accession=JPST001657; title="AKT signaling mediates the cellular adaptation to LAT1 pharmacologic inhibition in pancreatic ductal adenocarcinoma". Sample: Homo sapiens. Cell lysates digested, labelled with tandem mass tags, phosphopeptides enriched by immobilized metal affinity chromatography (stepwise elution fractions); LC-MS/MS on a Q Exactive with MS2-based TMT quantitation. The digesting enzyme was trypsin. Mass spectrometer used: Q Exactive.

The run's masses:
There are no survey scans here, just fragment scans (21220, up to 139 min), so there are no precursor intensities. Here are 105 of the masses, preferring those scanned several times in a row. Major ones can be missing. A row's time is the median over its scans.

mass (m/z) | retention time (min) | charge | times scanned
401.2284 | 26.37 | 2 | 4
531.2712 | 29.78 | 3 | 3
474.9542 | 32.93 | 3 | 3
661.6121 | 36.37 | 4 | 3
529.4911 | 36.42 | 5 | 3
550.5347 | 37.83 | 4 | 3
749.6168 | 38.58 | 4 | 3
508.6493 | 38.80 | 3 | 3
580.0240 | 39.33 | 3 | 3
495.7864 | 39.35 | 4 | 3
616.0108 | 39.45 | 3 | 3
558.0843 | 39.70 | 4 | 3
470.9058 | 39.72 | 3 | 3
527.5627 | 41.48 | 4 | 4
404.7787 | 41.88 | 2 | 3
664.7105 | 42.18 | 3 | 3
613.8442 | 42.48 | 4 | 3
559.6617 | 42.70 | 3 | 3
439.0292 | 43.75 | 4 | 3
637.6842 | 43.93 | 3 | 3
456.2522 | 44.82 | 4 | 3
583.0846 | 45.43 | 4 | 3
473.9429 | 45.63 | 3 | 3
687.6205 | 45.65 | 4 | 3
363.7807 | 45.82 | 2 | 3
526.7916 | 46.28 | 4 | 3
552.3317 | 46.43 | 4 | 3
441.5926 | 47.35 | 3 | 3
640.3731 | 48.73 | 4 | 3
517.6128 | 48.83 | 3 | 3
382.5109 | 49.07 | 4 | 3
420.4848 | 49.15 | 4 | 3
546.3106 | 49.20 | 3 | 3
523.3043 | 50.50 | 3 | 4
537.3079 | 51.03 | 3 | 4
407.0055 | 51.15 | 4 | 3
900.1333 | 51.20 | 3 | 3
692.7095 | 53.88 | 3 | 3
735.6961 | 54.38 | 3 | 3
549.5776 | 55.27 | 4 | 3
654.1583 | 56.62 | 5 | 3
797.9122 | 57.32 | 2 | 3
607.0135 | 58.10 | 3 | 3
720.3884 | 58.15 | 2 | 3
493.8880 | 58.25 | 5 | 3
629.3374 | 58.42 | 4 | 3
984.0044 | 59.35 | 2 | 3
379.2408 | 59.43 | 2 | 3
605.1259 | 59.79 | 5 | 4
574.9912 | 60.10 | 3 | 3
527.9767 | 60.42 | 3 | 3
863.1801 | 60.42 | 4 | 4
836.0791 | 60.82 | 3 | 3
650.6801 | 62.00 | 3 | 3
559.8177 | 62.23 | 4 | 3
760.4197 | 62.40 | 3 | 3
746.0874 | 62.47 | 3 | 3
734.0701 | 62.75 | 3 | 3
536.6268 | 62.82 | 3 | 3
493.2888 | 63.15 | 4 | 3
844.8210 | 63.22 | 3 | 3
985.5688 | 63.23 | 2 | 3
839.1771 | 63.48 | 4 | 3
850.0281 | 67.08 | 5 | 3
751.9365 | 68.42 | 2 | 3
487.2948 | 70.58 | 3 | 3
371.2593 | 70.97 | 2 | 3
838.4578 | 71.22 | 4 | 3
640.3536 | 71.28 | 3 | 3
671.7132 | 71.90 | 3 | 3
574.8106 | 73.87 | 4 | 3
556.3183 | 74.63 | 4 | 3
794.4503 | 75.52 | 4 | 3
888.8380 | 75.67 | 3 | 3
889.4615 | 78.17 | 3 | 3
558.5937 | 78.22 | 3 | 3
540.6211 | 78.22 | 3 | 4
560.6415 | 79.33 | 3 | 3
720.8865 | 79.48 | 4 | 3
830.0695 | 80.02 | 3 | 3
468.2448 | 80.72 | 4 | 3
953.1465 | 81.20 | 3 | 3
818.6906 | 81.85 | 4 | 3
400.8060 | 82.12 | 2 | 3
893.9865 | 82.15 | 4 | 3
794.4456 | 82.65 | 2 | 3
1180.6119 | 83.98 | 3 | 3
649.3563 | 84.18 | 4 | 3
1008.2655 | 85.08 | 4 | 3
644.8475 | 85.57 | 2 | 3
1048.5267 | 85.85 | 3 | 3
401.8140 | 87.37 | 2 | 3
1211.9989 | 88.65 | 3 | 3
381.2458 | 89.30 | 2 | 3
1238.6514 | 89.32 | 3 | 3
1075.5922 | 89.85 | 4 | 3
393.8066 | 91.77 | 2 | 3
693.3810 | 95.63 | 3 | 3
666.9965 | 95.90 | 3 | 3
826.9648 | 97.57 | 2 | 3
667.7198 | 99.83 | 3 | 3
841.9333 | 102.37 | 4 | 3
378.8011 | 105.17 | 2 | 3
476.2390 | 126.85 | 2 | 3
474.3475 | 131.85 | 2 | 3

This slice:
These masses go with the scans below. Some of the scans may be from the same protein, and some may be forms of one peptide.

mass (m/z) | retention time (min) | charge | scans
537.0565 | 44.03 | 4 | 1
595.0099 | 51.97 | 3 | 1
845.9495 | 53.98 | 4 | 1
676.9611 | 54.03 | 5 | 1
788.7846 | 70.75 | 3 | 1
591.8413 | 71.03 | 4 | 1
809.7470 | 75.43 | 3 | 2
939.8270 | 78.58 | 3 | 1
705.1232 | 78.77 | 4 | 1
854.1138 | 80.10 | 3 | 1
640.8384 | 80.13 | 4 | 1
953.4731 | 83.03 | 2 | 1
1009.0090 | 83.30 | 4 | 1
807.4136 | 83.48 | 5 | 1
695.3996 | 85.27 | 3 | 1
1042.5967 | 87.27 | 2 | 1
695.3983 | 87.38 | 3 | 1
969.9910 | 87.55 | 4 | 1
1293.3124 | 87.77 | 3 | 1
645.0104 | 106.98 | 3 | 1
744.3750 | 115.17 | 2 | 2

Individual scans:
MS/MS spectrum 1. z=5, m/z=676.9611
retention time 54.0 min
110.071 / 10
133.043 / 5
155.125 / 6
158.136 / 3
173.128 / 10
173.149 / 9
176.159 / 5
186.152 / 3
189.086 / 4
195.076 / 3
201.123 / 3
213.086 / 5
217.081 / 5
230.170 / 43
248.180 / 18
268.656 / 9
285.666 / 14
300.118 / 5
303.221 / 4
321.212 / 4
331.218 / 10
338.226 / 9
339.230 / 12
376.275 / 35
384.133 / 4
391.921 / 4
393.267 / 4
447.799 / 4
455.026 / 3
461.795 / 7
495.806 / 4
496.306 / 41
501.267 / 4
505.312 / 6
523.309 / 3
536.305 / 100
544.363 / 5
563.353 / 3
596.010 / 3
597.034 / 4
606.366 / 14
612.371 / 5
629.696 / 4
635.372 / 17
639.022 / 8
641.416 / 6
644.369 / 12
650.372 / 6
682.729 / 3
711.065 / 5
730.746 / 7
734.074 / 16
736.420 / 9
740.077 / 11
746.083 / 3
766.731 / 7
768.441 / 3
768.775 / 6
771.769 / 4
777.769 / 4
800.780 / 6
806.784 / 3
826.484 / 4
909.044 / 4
Labelled peaks: 110.071 -> immonium H | 133.043 -> immonium C(cam) | 173.128 -> internal SL-CO | 189.086 -> internal SE-CO | 201.123 -> internal SL | 217.081 -> internal SE | 230.170 -> whole tag | 268.656 -> y2^2 | 303.221 -> a1 | 331.218 -> b1 | 376.275 -> y1 | 393.267 -> b3^2 | 461.795 -> b4^2 | 496.306 -> b5-H3PO4^2 | 536.305 -> y2 | 596.010 -> b9^3 | 635.372 -> y3 | 639.022 -> b10^3 | 736.420 -> y4 | 826.484 -> internal PIK[TMT6plex]EE | 909.044 -> b10-H3PO4^2
Call: [TMT6plex]-TPK[TMT6plex]HS[Phospho]PIK[TMT6plex]EEPC[Carbamidomethyl]GSLSETVC[Carbamidomethyl]K[TMT6plex]
Confidence in the match: 0.95
Runners-up: nothing close

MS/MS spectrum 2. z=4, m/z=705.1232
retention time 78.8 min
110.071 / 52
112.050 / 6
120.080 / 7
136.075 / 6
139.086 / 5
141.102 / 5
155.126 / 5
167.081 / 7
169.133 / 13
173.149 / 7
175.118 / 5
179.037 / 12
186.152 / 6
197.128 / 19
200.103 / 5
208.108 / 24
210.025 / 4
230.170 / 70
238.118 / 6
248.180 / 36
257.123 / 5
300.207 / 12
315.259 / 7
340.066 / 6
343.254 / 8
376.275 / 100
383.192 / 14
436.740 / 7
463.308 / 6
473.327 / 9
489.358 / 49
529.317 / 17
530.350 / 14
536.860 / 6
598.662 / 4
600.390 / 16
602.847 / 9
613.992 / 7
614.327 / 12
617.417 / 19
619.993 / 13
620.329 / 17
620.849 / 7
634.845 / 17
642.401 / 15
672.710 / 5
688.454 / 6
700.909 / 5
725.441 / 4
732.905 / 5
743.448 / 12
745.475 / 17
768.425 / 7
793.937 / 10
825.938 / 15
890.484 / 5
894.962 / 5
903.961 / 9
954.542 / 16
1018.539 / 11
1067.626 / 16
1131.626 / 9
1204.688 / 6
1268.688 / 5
Labelled peaks: 110.071 -> immonium H | 169.133 -> internal PV-CO | 197.128 -> internal PV | 200.103 -> internal AQ | 230.170 -> whole tag | 257.123 -> internal GAQ | 315.259 -> a1 | 343.254 -> b1 | 376.275 -> y1 | 383.192 -> internal PVAD | 489.358 -> y2 | 529.317 -> b3 | 600.390 -> y3-NH3 | 617.417 -> y3 | 634.845 -> b9^2 | 642.401 -> b4 | 688.454 -> y4 | 725.441 -> b5-H2O | 732.905 -> b11^2 | 743.448 -> b5 | 745.475 -> y5 | 768.425 -> b12^2 | 825.938 -> b13^2 | 890.484 -> b6 | 903.961 -> b15-H3PO4^2 | 954.542 -> b7-CH4SO | 1018.539 -> b7 | 1067.626 -> b8-CH4SO | 1131.626 -> b8 | 1204.688 -> b9-CH4SO | 1268.688 -> b9
Call: [TMT6plex]-LGELTM[Oxidation]QLHPVADSS[Phospho]PAGAQIK[TMT6plex]
Confidence in the match: 0.80
Runners-up: [TMT6plex]-LGELTM[Oxidation]QLHPVADS[Phospho]SPAGAQIK[TMT6plex] 0.20
Positional isomers that this scan does not fully resolve.

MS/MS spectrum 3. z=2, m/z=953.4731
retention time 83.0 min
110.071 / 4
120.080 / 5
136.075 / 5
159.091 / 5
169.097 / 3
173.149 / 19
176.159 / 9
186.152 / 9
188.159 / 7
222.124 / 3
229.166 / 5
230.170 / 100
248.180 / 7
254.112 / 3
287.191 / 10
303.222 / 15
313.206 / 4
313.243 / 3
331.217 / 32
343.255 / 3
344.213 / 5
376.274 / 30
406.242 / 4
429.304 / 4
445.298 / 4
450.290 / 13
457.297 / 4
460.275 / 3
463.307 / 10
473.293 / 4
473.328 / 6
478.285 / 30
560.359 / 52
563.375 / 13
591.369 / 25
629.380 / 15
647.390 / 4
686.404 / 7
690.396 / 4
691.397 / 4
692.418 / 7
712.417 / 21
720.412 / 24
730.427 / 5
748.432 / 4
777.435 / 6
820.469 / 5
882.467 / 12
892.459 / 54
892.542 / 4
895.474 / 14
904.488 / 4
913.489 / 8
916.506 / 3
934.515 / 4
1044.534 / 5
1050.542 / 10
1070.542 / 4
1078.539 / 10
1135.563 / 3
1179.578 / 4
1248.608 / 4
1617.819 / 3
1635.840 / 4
Labelled peaks: 120.080 -> immonium F | 159.091 -> immonium W | 230.170 -> whole tag | 303.222 -> a1 | 331.217 -> b1 | 376.274 -> y1 | 445.298 -> y2-H2O | 450.290 -> a2 | 460.275 -> b2-H2O | 463.307 -> y2 | 478.285 -> b2 | 560.359 -> y3 | 563.375 -> a3 | 591.369 -> b3 | 629.380 -> y4-H3PO4 | 692.418 -> a4 | 720.412 -> b4 | 730.427 -> y5-H3PO4 | 777.435 -> b5 | 892.459 -> b6 | 904.488 -> precursor-H3PO4^2 | 916.506 -> y6-H3PO4 | 1050.542 -> a7 | 1078.539 -> b7 | 1179.578 -> b8 | 1248.608 -> b9-H3PO4
Call: [TMT6plex]-TFLEGDWTS[Phospho]PSK[TMT6plex]
Confidence in the match: 0.95
Runners-up: nothing close

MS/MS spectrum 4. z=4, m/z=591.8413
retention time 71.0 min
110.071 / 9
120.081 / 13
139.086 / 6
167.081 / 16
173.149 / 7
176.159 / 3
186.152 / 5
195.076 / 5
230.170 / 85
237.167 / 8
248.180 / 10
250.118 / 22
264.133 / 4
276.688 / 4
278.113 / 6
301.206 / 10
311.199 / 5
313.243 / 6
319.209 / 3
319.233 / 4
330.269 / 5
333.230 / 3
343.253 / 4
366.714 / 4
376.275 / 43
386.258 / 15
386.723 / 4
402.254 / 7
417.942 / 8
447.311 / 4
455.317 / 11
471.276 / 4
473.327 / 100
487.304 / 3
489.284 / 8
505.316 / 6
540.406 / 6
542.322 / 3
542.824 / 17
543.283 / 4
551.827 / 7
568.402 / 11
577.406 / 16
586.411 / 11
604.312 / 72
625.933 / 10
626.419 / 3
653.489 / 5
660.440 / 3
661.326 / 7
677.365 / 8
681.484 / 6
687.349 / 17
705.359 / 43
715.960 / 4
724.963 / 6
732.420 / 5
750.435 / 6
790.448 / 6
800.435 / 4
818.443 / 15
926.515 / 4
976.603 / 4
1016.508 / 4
Labelled peaks: 230.170 -> whole tag | 237.167 -> y2^2 | 301.206 -> b1 | 376.275 -> y1 | 402.254 -> b2 | 455.317 -> y2-H2O | 471.276 -> b3-H2O | 473.327 -> y2 | 489.284 -> b3 | 568.402 -> y3-H2O | 577.406 -> y6^2 | 586.411 -> y3 | 604.312 -> b4 | 625.933 -> y7^2 | 660.440 -> y8-H3PO4^2 | 677.365 -> a5 | 681.484 -> y4-H2O | 687.349 -> b5-H2O | 705.359 -> b5 | 724.963 -> y9-H3PO4^2 | 790.448 -> a6 | 800.435 -> b6-H2O | 818.443 -> b6 | 1016.508 -> b8-H3PO4
Call: [TMT6plex]-ATSDTLES[Phospho]PPK[TMT6plex]IIPK[TMT6plex]
Confidence in the match: 0.99
Runners-up: nothing close

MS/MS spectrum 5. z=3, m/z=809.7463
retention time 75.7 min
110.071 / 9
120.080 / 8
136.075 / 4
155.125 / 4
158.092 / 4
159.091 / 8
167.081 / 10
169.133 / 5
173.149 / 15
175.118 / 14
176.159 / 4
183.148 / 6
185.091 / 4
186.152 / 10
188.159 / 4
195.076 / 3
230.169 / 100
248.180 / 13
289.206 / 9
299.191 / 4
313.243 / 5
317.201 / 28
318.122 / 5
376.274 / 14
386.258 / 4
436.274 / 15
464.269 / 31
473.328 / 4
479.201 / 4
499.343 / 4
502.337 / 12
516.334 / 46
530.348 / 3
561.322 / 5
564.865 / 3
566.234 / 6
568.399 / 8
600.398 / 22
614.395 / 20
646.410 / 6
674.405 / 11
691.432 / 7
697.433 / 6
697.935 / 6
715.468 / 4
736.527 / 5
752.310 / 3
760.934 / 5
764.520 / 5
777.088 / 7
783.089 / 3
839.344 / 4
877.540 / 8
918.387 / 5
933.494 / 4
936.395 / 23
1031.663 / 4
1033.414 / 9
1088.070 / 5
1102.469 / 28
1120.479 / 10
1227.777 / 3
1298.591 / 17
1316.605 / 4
Labelled peaks: 120.080 -> immonium F | 158.092 -> y1-NH3 | 159.091 -> immonium W | 167.081 -> internal PS-H2O | 175.118 -> y1 | 185.091 -> internal PS | 230.169 -> whole tag | 289.206 -> a1 | 317.201 -> b1 | 318.122 -> y2-NH3 | 436.274 -> a2 | 464.269 -> b2 | 479.201 -> y4 | 516.334 -> b5^2 | 561.322 -> b3 | 564.865 -> b6^2 | 566.234 -> y5 | 568.399 -> internal PIK[TMT6plex] | 614.395 -> b7^2 | 646.410 -> a4 | 674.405 -> b4 | 697.433 -> b9-H3PO4^2 | 697.935 -> b9-H3PO4^2 iso1 | 715.468 -> internal FPIK[TMT6plex] | 752.310 -> y6 | 764.520 -> internal PIK[TMT6plex]PV | 777.088 -> precursor-H3PO4^3 | 839.344 -> y7 | 918.387 -> y8-H2O | 933.494 -> y15-H3PO4^2 | 936.395 -> y8 | 1031.663 -> b5 | 1102.469 -> y10-H3PO4 | 1227.777 -> b7 | 1298.591 -> y12-H3PO4
Call: [TMT6plex]-SFPIK[TMT6plex]PVPS[Phospho]PSWSGSC[Carbamidomethyl]R
Confidence in the match: 0.99
Runners-up: nothing close

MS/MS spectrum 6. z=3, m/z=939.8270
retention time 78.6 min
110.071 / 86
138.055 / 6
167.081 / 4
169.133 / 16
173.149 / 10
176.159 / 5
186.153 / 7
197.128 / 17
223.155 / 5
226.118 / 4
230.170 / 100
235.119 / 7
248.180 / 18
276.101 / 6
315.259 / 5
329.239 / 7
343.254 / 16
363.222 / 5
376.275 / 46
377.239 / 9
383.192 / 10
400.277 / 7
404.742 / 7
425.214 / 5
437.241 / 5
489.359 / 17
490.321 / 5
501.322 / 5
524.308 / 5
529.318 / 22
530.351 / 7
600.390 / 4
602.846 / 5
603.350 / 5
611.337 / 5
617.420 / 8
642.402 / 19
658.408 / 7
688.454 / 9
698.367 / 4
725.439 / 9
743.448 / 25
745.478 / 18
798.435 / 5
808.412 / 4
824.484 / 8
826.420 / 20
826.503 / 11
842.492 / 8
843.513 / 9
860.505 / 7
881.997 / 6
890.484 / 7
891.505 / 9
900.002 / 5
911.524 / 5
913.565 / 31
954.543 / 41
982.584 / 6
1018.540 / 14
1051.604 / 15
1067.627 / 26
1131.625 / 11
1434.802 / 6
Labelled peaks: 110.071 -> immonium H | 169.133 -> internal PV-CO | 197.128 -> internal PV | 226.118 -> internal PAG | 230.170 -> whole tag | 235.119 -> internal HP | 276.101 -> internal M[Oxidation]Q | 315.259 -> a1 | 343.254 -> b1 | 376.275 -> y1 | 383.192 -> internal PVAD | 400.277 -> b2 | 425.214 -> internal PAGAQ | 489.359 -> y2 | 501.322 -> a3 | 529.318 -> b3 | 600.390 -> y3-NH3 | 617.420 -> y3 | 642.402 -> b4 | 688.454 -> y4 | 725.439 -> b5-H2O | 743.448 -> b5 | 745.478 -> y5 | 890.484 -> b6 | 913.565 -> y7 | 954.543 -> b7-CH4SO | 982.584 -> y8-H3PO4 | 1018.540 -> b7 | 1067.627 -> b8-CH4SO | 1131.625 -> b8
Call: [TMT6plex]-LGELTM[Oxidation]QLHPVADSS[Phospho]PAGAQIK[TMT6plex]
Confidence in the match: 0.85
Runners-up: [TMT6plex]-LGELTM[Oxidation]QLHPVADS[Phospho]SPAGAQIK[TMT6plex] 0.10
Positional isomers that this scan does not fully resolve.

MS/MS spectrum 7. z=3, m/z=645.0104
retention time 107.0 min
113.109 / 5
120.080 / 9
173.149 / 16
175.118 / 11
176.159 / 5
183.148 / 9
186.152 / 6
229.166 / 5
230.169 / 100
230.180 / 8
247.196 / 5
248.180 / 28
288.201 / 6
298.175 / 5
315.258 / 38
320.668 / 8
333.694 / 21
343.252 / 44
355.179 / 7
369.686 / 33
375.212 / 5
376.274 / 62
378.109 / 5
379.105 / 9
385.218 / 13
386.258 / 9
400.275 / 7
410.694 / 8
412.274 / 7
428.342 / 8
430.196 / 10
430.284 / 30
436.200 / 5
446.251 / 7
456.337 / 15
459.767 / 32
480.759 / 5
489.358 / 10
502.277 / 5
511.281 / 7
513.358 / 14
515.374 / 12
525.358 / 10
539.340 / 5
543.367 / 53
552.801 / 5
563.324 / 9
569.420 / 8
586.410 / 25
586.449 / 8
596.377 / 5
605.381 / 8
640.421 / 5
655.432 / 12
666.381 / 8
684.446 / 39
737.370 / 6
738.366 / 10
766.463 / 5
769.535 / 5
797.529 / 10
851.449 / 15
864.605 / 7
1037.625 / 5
Labelled peaks: nothing assigned
Call: no peptide assigned

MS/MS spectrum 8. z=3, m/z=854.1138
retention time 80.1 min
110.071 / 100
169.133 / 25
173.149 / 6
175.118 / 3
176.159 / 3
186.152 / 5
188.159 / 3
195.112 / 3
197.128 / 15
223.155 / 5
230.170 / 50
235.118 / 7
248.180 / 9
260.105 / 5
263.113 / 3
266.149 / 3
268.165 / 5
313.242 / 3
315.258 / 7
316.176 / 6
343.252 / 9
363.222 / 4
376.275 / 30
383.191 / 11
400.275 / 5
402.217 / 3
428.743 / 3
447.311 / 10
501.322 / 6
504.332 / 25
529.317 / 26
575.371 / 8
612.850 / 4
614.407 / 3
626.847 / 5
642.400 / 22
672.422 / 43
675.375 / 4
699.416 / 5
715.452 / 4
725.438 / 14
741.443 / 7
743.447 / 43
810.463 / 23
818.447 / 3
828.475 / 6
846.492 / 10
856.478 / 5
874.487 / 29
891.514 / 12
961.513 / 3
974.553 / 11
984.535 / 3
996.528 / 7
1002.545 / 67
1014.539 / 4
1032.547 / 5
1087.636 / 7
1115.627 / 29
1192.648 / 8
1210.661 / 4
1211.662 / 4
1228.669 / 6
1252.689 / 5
Labelled peaks: 110.071 -> immonium H | 169.133 -> internal PV-CO | 197.128 -> internal PV | 230.170 -> whole tag | 235.118 -> internal HP | 260.105 -> internal MQ | 268.165 -> internal PVA | 315.258 -> a1 | 343.252 -> b1 | 376.275 -> y1 | 383.191 -> internal PVAD | 400.275 -> b2 | 447.311 -> y2 | 501.322 -> a3 | 504.332 -> y3 | 529.317 -> b3 | 575.371 -> y4 | 614.407 -> a4 | 626.847 -> b9^2 | 642.400 -> b4 | 672.422 -> y5 | 675.375 -> b10^2 | 715.452 -> a5 | 725.438 -> b5-H2O | 741.443 -> y6-H3PO4 | 743.447 -> b5 | 828.475 -> y7-H3PO4 | 846.492 -> a6 | 856.478 -> b6-H2O | 874.487 -> b6 | 974.553 -> a7 | 984.535 -> b7-H2O | 1002.545 -> b7 | 1014.539 -> y9-H3PO4 | 1087.636 -> a8 | 1115.627 -> b8 | 1210.661 -> y11-H3PO4 | 1211.662 -> y11-H3PO4 iso1 | 1252.689 -> b9
Call: [TMT6plex]-LGELTMQLHPVADSS[Phospho]PAGAK[TMT6plex]
Confidence in the match: 0.90
Runners-up: [TMT6plex]-LGELTMQLHPVADS[Phospho]SPAGAK[TMT6plex] 0.05
Positional isomers that this scan does not fully resolve.

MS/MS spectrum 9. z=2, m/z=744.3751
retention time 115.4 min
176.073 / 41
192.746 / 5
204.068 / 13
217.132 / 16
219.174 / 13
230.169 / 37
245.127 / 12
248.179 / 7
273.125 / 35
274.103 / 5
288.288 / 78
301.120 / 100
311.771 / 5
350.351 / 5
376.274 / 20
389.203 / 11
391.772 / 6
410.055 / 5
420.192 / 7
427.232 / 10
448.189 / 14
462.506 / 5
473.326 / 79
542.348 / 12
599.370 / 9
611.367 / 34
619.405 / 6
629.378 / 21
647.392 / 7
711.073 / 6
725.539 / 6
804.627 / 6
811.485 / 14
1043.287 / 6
Labelled peaks: nothing assigned
Call: unknown

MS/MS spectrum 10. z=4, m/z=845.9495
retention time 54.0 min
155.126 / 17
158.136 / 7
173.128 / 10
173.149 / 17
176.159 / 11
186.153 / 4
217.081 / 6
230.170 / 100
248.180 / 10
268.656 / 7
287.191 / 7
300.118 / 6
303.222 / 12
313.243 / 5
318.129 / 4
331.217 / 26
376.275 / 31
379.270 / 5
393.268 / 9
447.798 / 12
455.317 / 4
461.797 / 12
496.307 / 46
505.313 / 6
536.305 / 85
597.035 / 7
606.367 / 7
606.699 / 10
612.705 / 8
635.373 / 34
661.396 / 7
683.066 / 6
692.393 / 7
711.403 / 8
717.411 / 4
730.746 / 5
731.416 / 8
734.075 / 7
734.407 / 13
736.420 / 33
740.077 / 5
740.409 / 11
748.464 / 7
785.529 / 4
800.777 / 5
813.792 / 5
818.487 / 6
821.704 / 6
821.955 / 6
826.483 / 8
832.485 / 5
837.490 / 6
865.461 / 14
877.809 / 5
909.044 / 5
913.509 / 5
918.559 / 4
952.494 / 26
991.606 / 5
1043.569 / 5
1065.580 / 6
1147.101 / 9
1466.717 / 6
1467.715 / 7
Same neutral mass as scan 1, at another charge and at about the same time. The peaks in common include that scan's b1, b3^2, b4^2, y1, y2, y2^2, y3 and y4.
Labelled peaks: 217.081 -> internal SE | 230.170 -> whole tag | 268.656 -> y2^2 | 300.118 -> internal SET-H2O | 303.222 -> a1 | 318.129 -> internal SET | 331.217 -> b1 | 376.275 -> y1 | 393.268 -> b3^2 | 455.317 -> internal PK[TMT6plex] | 461.797 -> b4^2 | 496.307 -> b5-H3PO4^2 | 536.305 -> y2 | 635.373 -> y3 | 736.420 -> y4 | 785.529 -> b3 | 826.483 -> internal PIK[TMT6plex]EE | 865.461 -> y5 | 909.044 -> b10-H3PO4^2 | 952.494 -> y6 | 991.606 -> b5-H3PO4 | 1065.580 -> y7 | 1466.717 -> y11 | 1467.715 -> y11 iso1
Call: [TMT6plex]-TPK[TMT6plex]HS[Phospho]PIK[TMT6plex]EEPC[Carbamidomethyl]GSLSETVC[Carbamidomethyl]K[TMT6plex]
Confidence in the match: 0.99
Runners-up: nothing close

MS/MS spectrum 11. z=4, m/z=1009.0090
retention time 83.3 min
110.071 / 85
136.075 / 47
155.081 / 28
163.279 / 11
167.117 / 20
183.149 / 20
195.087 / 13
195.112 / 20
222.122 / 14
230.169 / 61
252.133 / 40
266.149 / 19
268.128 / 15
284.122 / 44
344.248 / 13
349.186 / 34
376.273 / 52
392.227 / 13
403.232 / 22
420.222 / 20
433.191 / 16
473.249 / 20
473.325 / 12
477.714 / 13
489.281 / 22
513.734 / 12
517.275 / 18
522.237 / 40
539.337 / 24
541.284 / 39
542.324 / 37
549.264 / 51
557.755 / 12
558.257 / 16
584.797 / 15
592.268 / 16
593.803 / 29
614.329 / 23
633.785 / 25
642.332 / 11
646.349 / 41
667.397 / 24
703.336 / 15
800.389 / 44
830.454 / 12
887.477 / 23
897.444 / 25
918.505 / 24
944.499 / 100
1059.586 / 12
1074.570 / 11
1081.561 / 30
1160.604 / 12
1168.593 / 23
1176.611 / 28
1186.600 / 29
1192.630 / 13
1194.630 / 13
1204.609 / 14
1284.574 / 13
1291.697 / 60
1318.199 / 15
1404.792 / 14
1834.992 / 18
Labelled peaks: 110.071 -> immonium H | 136.075 -> immonium Y | 155.081 -> internal PG | 167.117 -> internal PP-CO | 195.087 -> internal HG | 195.112 -> internal PP | 230.169 -> whole tag | 252.133 -> internal PPG | 266.149 -> internal PPA | 284.122 -> internal PAD | 349.186 -> internal PPPG | 376.273 -> y1 | 420.222 -> internal PGPPA | 473.249 -> b8-H3PO4^2 | 477.714 -> b7-H2O^2 | 517.275 -> internal PPGPPA | 522.237 -> b8^2 | 539.337 -> y2 | 541.284 -> y7^2 | 542.324 -> b3-H2O | 549.264 -> internal PPAPAD | 557.755 -> b9^2 | 592.268 -> b10-H2O^2 | 646.349 -> y9^2 | 667.397 -> y3 | 830.454 -> y4 | 887.477 -> y5 | 944.499 -> y6 | 1081.561 -> y7 | 1194.630 -> y8 | 1204.609 -> b11-H3PO4 | 1284.574 -> b11-H2O | 1291.697 -> y9 | 1404.792 -> y10 | 1834.992 -> y14
Call: [TMT6plex]-RSSSSS[Phospho]AAASTPPPGPPAPADPLGYLPLHGGYQYK[TMT6plex]
Confidence in the match: 0.25
Runners-up: [TMT6plex]-RSSSS[Phospho]SAAASTPPPGPPAPADPLGYLPLHGGYQYK[TMT6plex] 0.20; [TMT6plex]-RSS[Phospho]SSSAAASTPPPGPPAPADPLGYLPLHGGYQYK[TMT6plex] 0.15; [TMT6plex]-RS[Phospho]SSSSAAASTPPPGPPAPADPLGYLPLHGGYQYK[TMT6plex] 0.15
Positional isomers that this scan does not fully resolve.

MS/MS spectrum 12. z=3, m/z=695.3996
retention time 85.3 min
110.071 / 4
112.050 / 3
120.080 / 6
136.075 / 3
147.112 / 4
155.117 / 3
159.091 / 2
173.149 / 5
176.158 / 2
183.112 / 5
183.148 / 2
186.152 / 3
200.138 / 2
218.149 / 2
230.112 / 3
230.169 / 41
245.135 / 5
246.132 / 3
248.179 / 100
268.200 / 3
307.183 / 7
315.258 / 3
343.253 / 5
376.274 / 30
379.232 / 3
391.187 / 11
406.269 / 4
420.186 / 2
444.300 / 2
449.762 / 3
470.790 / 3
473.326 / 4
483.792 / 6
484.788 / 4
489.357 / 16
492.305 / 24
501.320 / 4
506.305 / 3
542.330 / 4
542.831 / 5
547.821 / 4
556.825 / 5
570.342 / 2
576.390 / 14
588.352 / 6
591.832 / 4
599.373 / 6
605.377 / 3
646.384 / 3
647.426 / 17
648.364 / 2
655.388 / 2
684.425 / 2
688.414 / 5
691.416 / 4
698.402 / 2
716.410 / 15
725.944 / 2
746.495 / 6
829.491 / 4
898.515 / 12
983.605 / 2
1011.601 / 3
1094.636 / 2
Labelled peaks: 230.169 -> whole tag | 315.258 -> a1 | 343.253 -> b1 | 376.274 -> y1 | 444.300 -> b2 | 473.326 -> a3 | 489.357 -> y2 | 501.320 -> b3 | 570.342 -> b4-H2O | 576.390 -> y3 | 588.352 -> b4 | 647.426 -> y4 | 688.414 -> a5 | 698.402 -> b5-H2O | 716.410 -> b5 | 746.495 -> y5 | 829.491 -> b6 | 898.515 -> b7-H3PO4 | 1011.601 -> b8-H3PO4
Call: [TMT6plex]-LTGSQLS[Phospho]ITQVASIK[TMT6plex]
Confidence in the match: 0.98
Runners-up: nothing close

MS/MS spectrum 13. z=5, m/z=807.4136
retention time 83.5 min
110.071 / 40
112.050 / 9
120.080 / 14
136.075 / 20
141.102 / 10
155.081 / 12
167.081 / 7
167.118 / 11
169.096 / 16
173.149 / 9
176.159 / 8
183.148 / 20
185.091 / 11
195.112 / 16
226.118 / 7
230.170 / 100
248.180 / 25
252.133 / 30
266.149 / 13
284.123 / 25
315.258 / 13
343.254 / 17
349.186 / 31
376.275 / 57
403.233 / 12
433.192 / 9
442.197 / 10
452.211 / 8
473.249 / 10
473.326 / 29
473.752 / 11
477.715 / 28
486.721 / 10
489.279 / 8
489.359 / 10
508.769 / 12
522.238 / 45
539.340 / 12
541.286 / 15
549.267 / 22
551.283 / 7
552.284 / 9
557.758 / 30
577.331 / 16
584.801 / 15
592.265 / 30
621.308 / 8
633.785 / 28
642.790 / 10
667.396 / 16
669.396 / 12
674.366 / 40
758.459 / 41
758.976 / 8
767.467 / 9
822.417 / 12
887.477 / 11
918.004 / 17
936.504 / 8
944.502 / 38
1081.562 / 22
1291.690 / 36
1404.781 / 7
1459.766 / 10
Labelled peaks: 110.071 -> immonium H | 136.075 -> immonium Y | 141.102 -> internal PA-CO | 155.081 -> internal PG | 167.118 -> internal PP-CO | 169.096 -> internal PA | 195.112 -> internal PP | 230.170 -> whole tag | 252.133 -> internal PPG | 266.149 -> internal PPA | 284.123 -> internal PAD | 349.186 -> internal PPPG | 376.275 -> y1 | 442.197 -> b6-H2O^2 | 452.211 -> internal PAPAD | 473.249 -> b8-H3PO4^2 | 473.752 -> b8-H3PO4^2 iso1 | 477.715 -> b7-H2O^2 | 486.721 -> b7^2 | 508.769 -> b9-H3PO4^2 | 522.238 -> b8^2 | 539.340 -> y2 | 541.286 -> y7^2 | 549.267 -> internal PPAPAD | 551.283 -> internal PADPLG | 552.284 -> b10-H3PO4^2 | 557.758 -> b9^2 | 592.265 -> b10-H2O^2 | 642.790 -> b11-H2O^2 | 667.396 -> y3 | 674.366 -> y16^3 | 887.477 -> y5 | 918.004 -> y14^2 | 944.502 -> y6 | 1081.562 -> y7 | 1291.690 -> y9 | 1404.781 -> y10
Call: [TMT6plex]-RSSSS[Phospho]SAAASTPPPGPPAPADPLGYLPLHGGYQYK[TMT6plex]
Confidence in the match: 0.20
Runners-up: [TMT6plex]-RSSSSS[Phospho]AAASTPPPGPPAPADPLGYLPLHGGYQYK[TMT6plex] 0.20; [TMT6plex]-RSSS[Phospho]SSAAASTPPPGPPAPADPLGYLPLHGGYQYK[TMT6plex] 0.20; [TMT6plex]-RSS[Phospho]SSSAAASTPPPGPPAPADPLGYLPLHGGYQYK[TMT6plex] 0.15
Positional isomers that this scan does not fully resolve.

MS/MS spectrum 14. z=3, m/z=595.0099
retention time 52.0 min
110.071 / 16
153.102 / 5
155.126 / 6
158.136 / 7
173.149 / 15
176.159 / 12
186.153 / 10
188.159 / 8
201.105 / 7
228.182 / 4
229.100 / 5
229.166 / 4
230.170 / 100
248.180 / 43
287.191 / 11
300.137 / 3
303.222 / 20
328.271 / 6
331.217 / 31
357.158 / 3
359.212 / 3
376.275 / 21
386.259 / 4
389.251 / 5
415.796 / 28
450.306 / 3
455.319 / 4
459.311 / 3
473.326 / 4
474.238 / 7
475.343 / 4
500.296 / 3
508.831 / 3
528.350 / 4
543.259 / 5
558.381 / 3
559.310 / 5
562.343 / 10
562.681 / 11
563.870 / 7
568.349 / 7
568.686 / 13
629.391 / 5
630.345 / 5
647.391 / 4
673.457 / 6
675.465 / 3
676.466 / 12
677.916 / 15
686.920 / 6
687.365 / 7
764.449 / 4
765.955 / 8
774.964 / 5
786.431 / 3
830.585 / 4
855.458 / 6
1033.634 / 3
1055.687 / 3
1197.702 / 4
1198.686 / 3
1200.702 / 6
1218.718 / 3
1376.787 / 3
Labelled peaks: 230.170 -> whole tag | 300.137 -> internal PMA | 303.222 -> a1 | 331.217 -> b1 | 357.158 -> internal PMAG | 376.275 -> y1 | 415.796 -> y3^2 | 450.306 -> y4-H3PO4^2 | 528.350 -> y6-H3PO4^2 | 559.310 -> b3 | 563.870 -> y7-H3PO4^2 | 629.391 -> y8-H3PO4^2 | 630.345 -> b4 | 677.916 -> y9-H3PO4^2 | 687.365 -> b5 | 786.431 -> b6 | 830.585 -> y3 | 855.458 -> b7-H3PO4 | 1055.687 -> y6-H3PO4
Call: [TMT6plex]-TPMAGVS[Phospho]PK[TMT6plex]K[TMT6plex]
Confidence in the match: 0.99
Runners-up: nothing close

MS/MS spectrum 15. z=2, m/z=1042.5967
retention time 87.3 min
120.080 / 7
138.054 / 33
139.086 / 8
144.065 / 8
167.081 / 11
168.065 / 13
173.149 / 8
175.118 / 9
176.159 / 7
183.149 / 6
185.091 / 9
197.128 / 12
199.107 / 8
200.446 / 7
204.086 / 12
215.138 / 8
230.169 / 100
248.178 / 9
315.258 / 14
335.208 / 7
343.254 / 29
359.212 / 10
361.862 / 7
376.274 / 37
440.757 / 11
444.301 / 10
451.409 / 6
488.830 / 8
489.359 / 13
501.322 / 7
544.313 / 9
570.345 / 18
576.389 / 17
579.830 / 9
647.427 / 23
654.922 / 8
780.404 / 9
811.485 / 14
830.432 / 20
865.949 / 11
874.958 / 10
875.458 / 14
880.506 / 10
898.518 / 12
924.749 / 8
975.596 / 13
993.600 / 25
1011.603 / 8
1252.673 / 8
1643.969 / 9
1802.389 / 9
The same neutral mass as scan 12, in a different charge state, but 2 min later. A modification may sit on another residue here, which would move the fragments between the two sites. Shared peaks include that scan's b1, b2, b3, y1, y2, y3 and y4.
Labelled peaks: 230.169 -> whole tag | 315.258 -> a1 | 343.254 -> b1 | 376.274 -> y1 | 444.301 -> b2 | 489.359 -> y2 | 501.322 -> b3 | 570.345 -> b4-H3PO4 | 576.389 -> y3 | 647.427 -> y4 | 811.485 -> b6-H3PO4 | 898.518 -> b7-H3PO4 | 975.596 -> y7 | 993.600 -> precursor-H3PO4^2 | 1011.603 -> b8-H3PO4
Call: [TMT6plex]-LTGS[Phospho]QLSITQVASIK[TMT6plex]
Confidence in the match: 0.98
Runners-up: nothing close

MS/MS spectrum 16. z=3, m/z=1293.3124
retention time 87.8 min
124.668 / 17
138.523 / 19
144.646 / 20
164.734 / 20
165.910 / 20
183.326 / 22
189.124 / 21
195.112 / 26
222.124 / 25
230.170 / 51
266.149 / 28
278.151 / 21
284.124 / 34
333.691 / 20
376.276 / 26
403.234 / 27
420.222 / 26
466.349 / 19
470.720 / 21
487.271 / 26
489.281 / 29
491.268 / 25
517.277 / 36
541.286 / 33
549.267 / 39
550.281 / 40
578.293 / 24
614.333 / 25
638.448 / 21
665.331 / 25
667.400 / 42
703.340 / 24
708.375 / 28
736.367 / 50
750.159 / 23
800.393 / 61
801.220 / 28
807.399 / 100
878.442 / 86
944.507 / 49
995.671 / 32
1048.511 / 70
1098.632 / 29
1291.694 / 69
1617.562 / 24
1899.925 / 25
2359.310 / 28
Labelled peaks: 230.170 -> whole tag | 266.149 -> internal PPA | 284.124 -> internal PAD | 376.276 -> y1 | 420.222 -> internal PGPPA | 491.268 -> b3 | 517.277 -> internal PPGPPA | 541.286 -> y7^2 | 549.267 -> internal PPAPAD | 578.293 -> b4 | 665.331 -> b5 | 667.400 -> y3 | 708.375 -> a6 | 736.367 -> b6 | 807.399 -> b7 | 878.442 -> b8 | 944.507 -> y6 | 1048.511 -> b10-H3PO4 | 1291.694 -> y9
Call: [TMT6plex]-SSSSSAAAST[Phospho]PPPGPPAPADPLGYLPLHGGYQYK[TMT6plex] as its M+1 isotope
Confidence in the match: 0.70
Runners-up: [TMT6plex]-SSSSSAAAS[Phospho]TPPPGPPAPADPLGYLPLHGGYQYK[TMT6plex] as its M+1 isotope 0.15
Positional isomers that this scan does not fully resolve.

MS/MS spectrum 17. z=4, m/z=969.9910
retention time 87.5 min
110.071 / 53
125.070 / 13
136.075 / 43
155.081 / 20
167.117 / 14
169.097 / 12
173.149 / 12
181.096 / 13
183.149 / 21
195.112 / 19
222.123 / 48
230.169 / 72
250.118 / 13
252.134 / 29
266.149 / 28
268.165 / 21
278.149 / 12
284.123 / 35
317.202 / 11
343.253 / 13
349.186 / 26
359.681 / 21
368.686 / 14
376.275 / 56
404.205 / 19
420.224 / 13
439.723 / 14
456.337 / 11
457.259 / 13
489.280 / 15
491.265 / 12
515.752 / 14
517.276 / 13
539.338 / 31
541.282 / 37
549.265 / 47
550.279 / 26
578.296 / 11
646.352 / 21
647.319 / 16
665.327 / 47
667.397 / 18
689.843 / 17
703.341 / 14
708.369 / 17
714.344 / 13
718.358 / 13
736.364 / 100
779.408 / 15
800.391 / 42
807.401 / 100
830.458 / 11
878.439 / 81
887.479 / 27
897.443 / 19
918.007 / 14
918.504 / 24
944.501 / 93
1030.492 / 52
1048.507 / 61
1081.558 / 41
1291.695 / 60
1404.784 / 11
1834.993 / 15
Labelled peaks: 110.071 -> immonium H | 136.075 -> immonium Y | 155.081 -> internal PG | 167.117 -> internal PP-CO | 169.097 -> internal PA | 195.112 -> internal PP | 230.169 -> whole tag | 252.134 -> internal PPG | 266.149 -> internal PPA | 268.165 -> internal PLG | 284.123 -> internal PAD | 317.202 -> b1 | 349.186 -> internal PPPG | 376.275 -> y1 | 420.224 -> internal PGPPA | 491.265 -> b3 | 517.276 -> internal PPGPPA | 539.338 -> y2 | 541.282 -> y7^2 | 549.265 -> internal PPAPAD | 578.296 -> b4 | 646.352 -> y9^2 | 647.319 -> b5-H2O | 665.327 -> b5 | 667.397 -> y3 | 708.369 -> a6 | 718.358 -> b6-H2O | 736.364 -> b6 | 779.408 -> a7 | 807.401 -> b7 | 830.458 -> y4 | 878.439 -> b8 | 887.479 -> y5 | 918.007 -> y14^2 | 918.504 -> y14^2 iso1 | 944.501 -> y6 | 1048.507 -> b10-H3PO4 | 1081.558 -> y7 | 1291.695 -> y9 | 1404.784 -> y10 | 1834.993 -> y14
Call: [TMT6plex]-SSSSSAAAST[Phospho]PPPGPPAPADPLGYLPLHGGYQYK[TMT6plex]
Confidence in the match: 0.80
Runners-up: [TMT6plex]-SSSSSAAAS[Phospho]TPPPGPPAPADPLGYLPLHGGYQYK[TMT6plex] 0.20
Positional isomers that this scan does not fully resolve.

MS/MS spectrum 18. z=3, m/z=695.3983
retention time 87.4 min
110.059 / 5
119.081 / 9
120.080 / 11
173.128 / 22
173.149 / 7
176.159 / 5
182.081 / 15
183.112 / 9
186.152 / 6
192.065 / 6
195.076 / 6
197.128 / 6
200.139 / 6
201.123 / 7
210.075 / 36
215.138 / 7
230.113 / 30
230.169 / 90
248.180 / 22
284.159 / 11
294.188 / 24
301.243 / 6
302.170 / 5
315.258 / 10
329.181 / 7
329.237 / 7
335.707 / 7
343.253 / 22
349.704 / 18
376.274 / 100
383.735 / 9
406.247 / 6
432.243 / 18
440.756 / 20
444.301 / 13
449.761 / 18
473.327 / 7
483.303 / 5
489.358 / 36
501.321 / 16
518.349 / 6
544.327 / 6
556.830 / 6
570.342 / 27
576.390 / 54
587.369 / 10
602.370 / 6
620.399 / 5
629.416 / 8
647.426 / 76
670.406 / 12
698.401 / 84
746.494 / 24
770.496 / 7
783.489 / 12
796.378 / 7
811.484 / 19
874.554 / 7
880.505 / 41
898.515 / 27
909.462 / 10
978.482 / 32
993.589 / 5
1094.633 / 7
The same precursor as scan 12, but 2 min later. A modification may sit on another residue here, which would move the fragments between the two sites. Recurring here: that scan's b1, b2, b3, y1, y2, y3, y4 and y5.
Labelled peaks: 173.128 -> internal LS-CO | 183.112 -> internal LS-H2O | 197.128 -> internal IT-H2O | 201.123 -> internal LS | 215.138 -> internal IT | 230.113 -> internal TQ | 230.169 -> whole tag | 284.159 -> internal SIT-H2O | 302.170 -> internal SIT | 315.258 -> a1 | 329.181 -> internal QLS | 343.253 -> b1 | 376.274 -> y1 | 444.301 -> b2 | 473.327 -> a3 | 489.358 -> y2 | 501.321 -> b3 | 570.342 -> b4-H3PO4 | 576.390 -> y3 | 629.416 -> y4-H2O | 647.426 -> y4 | 698.401 -> b5-H3PO4 | 746.494 -> y5 | 796.378 -> b5 | 811.484 -> b6-H3PO4 | 874.554 -> y6 | 898.515 -> b7-H3PO4 | 909.462 -> b6 | 978.482 -> b7-H2O
Call: [TMT6plex]-LTGS[Phospho]QLSITQVASIK[TMT6plex]
Confidence in the match: 0.99
Runners-up: nothing close

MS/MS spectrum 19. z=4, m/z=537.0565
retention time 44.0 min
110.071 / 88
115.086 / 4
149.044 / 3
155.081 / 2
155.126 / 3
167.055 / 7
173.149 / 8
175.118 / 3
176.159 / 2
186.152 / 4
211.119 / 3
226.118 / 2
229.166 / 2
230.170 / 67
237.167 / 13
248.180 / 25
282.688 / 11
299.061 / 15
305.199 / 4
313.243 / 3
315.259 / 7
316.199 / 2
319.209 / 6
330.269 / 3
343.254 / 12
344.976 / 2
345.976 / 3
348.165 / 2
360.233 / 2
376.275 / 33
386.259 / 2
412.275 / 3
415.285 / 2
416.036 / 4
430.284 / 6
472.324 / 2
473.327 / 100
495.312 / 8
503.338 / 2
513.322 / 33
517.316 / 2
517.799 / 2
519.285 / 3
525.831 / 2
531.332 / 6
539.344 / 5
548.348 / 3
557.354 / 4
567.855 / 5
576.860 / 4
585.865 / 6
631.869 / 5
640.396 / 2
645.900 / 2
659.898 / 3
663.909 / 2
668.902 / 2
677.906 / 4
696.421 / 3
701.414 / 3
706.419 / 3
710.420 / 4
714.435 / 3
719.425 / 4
Labelled peaks: 110.071 -> immonium H | 155.081 -> internal GP | 226.118 -> internal PQ | 230.170 -> whole tag | 237.167 -> y2^2 | 315.259 -> a1 | 343.254 -> b1 | 376.275 -> y1 | 412.275 -> b2-H2O | 415.285 -> internal K[TMT6plex]G | 430.284 -> b2 | 473.327 -> y2 | 503.338 -> a3 | 513.322 -> b3-H2O | 531.332 -> b3 | 548.348 -> b6-H2O^2 | 557.354 -> b6^2 | 576.860 -> b7-H2O^2 | 585.865 -> b7^2 | 640.396 -> internal PQK[TMT6plex]G | 668.902 -> b9-H3PO4^2 | 710.420 -> y9-H3PO4^2 | 719.425 -> b10-H3PO4^2
Call: [TMT6plex]-LSTPQK[TMT6plex]GPS[Phospho]THPK[TMT6plex]
Confidence in the match: 0.60
Runners-up: [TMT6plex]-LSTPQK[TMT6plex]GPST[Phospho]HPK[TMT6plex] 0.35
Positional isomers that this scan does not fully resolve.

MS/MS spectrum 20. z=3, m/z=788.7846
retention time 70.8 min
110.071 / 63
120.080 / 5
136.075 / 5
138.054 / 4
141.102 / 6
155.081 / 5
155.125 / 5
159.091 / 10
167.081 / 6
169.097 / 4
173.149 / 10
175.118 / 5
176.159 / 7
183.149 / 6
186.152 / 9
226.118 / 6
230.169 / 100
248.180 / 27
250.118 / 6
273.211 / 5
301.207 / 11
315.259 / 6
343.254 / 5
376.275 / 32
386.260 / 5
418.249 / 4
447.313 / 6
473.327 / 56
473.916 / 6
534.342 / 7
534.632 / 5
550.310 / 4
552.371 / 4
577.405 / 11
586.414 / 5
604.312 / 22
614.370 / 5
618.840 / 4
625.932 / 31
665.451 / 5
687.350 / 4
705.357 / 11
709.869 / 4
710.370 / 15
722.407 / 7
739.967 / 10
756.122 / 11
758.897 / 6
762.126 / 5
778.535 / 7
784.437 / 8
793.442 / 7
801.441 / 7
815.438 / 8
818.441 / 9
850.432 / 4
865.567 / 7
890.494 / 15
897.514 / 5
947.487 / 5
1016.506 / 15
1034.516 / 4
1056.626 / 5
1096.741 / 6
The same neutral mass as scan 4, in a different charge state and at about the same time. Recurring here: scan 4's b4, b5, b6, y1, y2, y3, y6^2 and y7^2.
Labelled peaks: 230.169 -> whole tag | 273.211 -> a1 | 301.207 -> b1 | 376.275 -> y1 | 473.327 -> y2 | 552.371 -> internal PPK[TMT6plex] | 577.405 -> y6^2 | 586.414 -> y3 | 604.312 -> b4 | 625.932 -> y7^2 | 665.451 -> internal PPK[TMT6plex]I | 687.350 -> b5-H2O | 705.357 -> b5 | 756.122 -> precursor-H3PO4^3 | 778.535 -> internal PPK[TMT6plex]II | 784.437 -> b11-H3PO4^2 | 818.441 -> b6 | 897.514 -> b13-H3PO4^2 | 947.487 -> b7 | 1016.506 -> b8-H3PO4
Call: [TMT6plex]-ATSDTLES[Phospho]PPK[TMT6plex]IIPK[TMT6plex]
Confidence in the match: 0.99
Runners-up: nothing close

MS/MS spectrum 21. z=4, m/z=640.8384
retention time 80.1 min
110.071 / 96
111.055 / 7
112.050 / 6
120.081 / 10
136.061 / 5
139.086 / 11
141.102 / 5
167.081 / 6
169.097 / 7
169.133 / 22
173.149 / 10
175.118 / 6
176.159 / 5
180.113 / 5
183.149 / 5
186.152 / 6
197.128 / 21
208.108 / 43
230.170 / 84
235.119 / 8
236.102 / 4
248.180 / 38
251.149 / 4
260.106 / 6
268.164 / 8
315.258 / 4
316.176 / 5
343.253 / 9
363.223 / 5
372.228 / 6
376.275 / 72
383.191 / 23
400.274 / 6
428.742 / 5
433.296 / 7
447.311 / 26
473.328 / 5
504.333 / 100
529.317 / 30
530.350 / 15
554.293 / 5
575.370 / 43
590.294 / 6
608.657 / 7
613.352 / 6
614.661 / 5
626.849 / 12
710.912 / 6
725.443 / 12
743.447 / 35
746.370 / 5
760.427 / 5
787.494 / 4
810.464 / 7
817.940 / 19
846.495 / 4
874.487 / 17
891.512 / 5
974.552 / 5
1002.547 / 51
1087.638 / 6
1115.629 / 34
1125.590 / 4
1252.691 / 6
The same neutral mass as scan 8, in a different charge state and at about the same time. Shared peaks include scan 8's b7, b8, b9, b9^2, y1, y2, y3 and y4.
Labelled peaks: 110.071 -> immonium H | 141.102 -> internal PA-CO | 169.097 -> internal PA | 169.133 -> internal PV-CO | 197.128 -> internal PV | 230.170 -> whole tag | 235.119 -> internal HP | 251.149 -> internal LH | 260.106 -> internal MQ | 268.164 -> internal PVA | 315.258 -> a1 | 343.253 -> b1 | 376.275 -> y1 | 383.191 -> internal PVAD | 400.274 -> b2 | 447.311 -> y2 | 504.333 -> y3 | 529.317 -> b3 | 575.370 -> y4 | 626.849 -> b9^2 | 725.443 -> b5-H2O | 743.447 -> b5 | 760.427 -> b12^2 | 817.940 -> b13^2 | 846.495 -> a6 | 874.487 -> b6 | 974.552 -> a7 | 1002.547 -> b7 | 1087.638 -> a8 | 1115.629 -> b8 | 1252.691 -> b9
Call: [TMT6plex]-LGELTMQLHPVADSS[Phospho]PAGAK[TMT6plex]
Confidence in the match: 0.80
Runners-up: [TMT6plex]-LGELTMQLHPVADS[Phospho]SPAGAK[TMT6plex] 0.20
Positional isomers that this scan does not fully resolve.

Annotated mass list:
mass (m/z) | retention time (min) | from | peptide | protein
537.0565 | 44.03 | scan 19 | [TMT6plex]-LSTPQK[TMT6plex]GPS[Phospho]THPK[TMT6plex] (site uncertain) | MSL1
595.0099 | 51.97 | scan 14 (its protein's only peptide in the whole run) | [TMT6plex]-TPMAGVS[Phospho]PK[TMT6plex]K[TMT6plex] | ZNF814 (or a close relative) (rests on one peptide)
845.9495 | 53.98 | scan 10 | [TMT6plex]-TPK[TMT6plex]HS[Phospho]PIK[TMT6plex]EEPC[Carbamidomethyl]GSLSETVC[Carbamidomethyl]K[TMT6plex] | MSL1
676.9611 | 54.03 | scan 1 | [TMT6plex]-TPK[TMT6plex]HS[Phospho]PIK[TMT6plex]EEPC[Carbamidomethyl]GSLSETVC[Carbamidomethyl]K[TMT6plex] | MSL1
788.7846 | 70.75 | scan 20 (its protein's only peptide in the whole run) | [TMT6plex]-ATSDTLES[Phospho]PPK[TMT6plex]IIPK[TMT6plex] | USP1 (rests on one peptide)
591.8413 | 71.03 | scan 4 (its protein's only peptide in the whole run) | [TMT6plex]-ATSDTLES[Phospho]PPK[TMT6plex]IIPK[TMT6plex] | USP1 (rests on one peptide)
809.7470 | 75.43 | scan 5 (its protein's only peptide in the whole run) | [TMT6plex]-SFPIK[TMT6plex]PVPS[Phospho]PSWSGSC[Carbamidomethyl]R | SENP1 (rests on one peptide)
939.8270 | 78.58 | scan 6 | [TMT6plex]-LGELTM[Oxidation]QLHPVADSS[Phospho]PAGAQIK[TMT6plex] (site uncertain) | a variant or close relative of BACC1
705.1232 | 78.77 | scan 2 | [TMT6plex]-LGELTM[Oxidation]QLHPVADSS[Phospho]PAGAQIK[TMT6plex] (site uncertain) | a variant or close relative of BACC1
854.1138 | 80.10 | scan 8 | [TMT6plex]-LGELTMQLHPVADSS[Phospho]PAGAK[TMT6plex] (site uncertain) | BACC1
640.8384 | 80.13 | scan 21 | [TMT6plex]-LGELTMQLHPVADSS[Phospho]PAGAK[TMT6plex] (site uncertain) | BACC1
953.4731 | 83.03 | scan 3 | [TMT6plex]-TFLEGDWTS[Phospho]PSK[TMT6plex] | RBM15B
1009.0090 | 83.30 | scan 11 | [TMT6plex]-RSSSSS[Phospho]AAASTPPPGPPAPADPLGYLPLHGGYQYK[TMT6plex] (only a guess) | RBM15B, if the peptide is right
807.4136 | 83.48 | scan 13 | [TMT6plex]-RSSSS[Phospho]SAAASTPPPGPPAPADPLGYLPLHGGYQYK[TMT6plex] (only a guess) | RBM15B, if the peptide is right
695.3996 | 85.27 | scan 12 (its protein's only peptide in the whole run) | [TMT6plex]-LTGSQLS[Phospho]ITQVASIK[TMT6plex] | RASAL2 (or a close relative) (rests on one peptide)
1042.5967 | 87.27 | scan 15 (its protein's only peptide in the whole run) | [TMT6plex]-LTGS[Phospho]QLSITQVASIK[TMT6plex] | RASAL2 (or a close relative) (rests on one peptide)
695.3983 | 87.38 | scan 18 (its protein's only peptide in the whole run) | [TMT6plex]-LTGS[Phospho]QLSITQVASIK[TMT6plex] | RASAL2 (or a close relative) (rests on one peptide)
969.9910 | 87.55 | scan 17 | [TMT6plex]-SSSSSAAAST[Phospho]PPPGPPAPADPLGYLPLHGGYQYK[TMT6plex] (site uncertain) | RBM15B
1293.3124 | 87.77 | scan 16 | [TMT6plex]-SSSSSAAAST[Phospho]PPPGPPAPADPLGYLPLHGGYQYK[TMT6plex] as its M+1 isotope (site uncertain) | RBM15B
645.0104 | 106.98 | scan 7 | unlabelled | -
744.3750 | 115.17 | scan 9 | unlabelled | -

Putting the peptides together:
- Scans 1, 10 and 19: 2 peptides of Male-specific lethal 1 homolog (MSL1, Q68DK7). These scans cover residues 358-378 and 400-412 of its 614 residues.
- Scans 2, 6, 8 and 21: 2 peptides of BPTF-associated chromatin complex component 1 (BACC1, Q8IXM2) or of its close relatives.
- Scans 3, 16 and 17: 2 peptides of Putative RNA-binding protein 15B (RBM15B, Q8NDT2). These scans cover residues 229-262 and 544-555 of its 890 residues. Scans 11 and 13 may belong here too.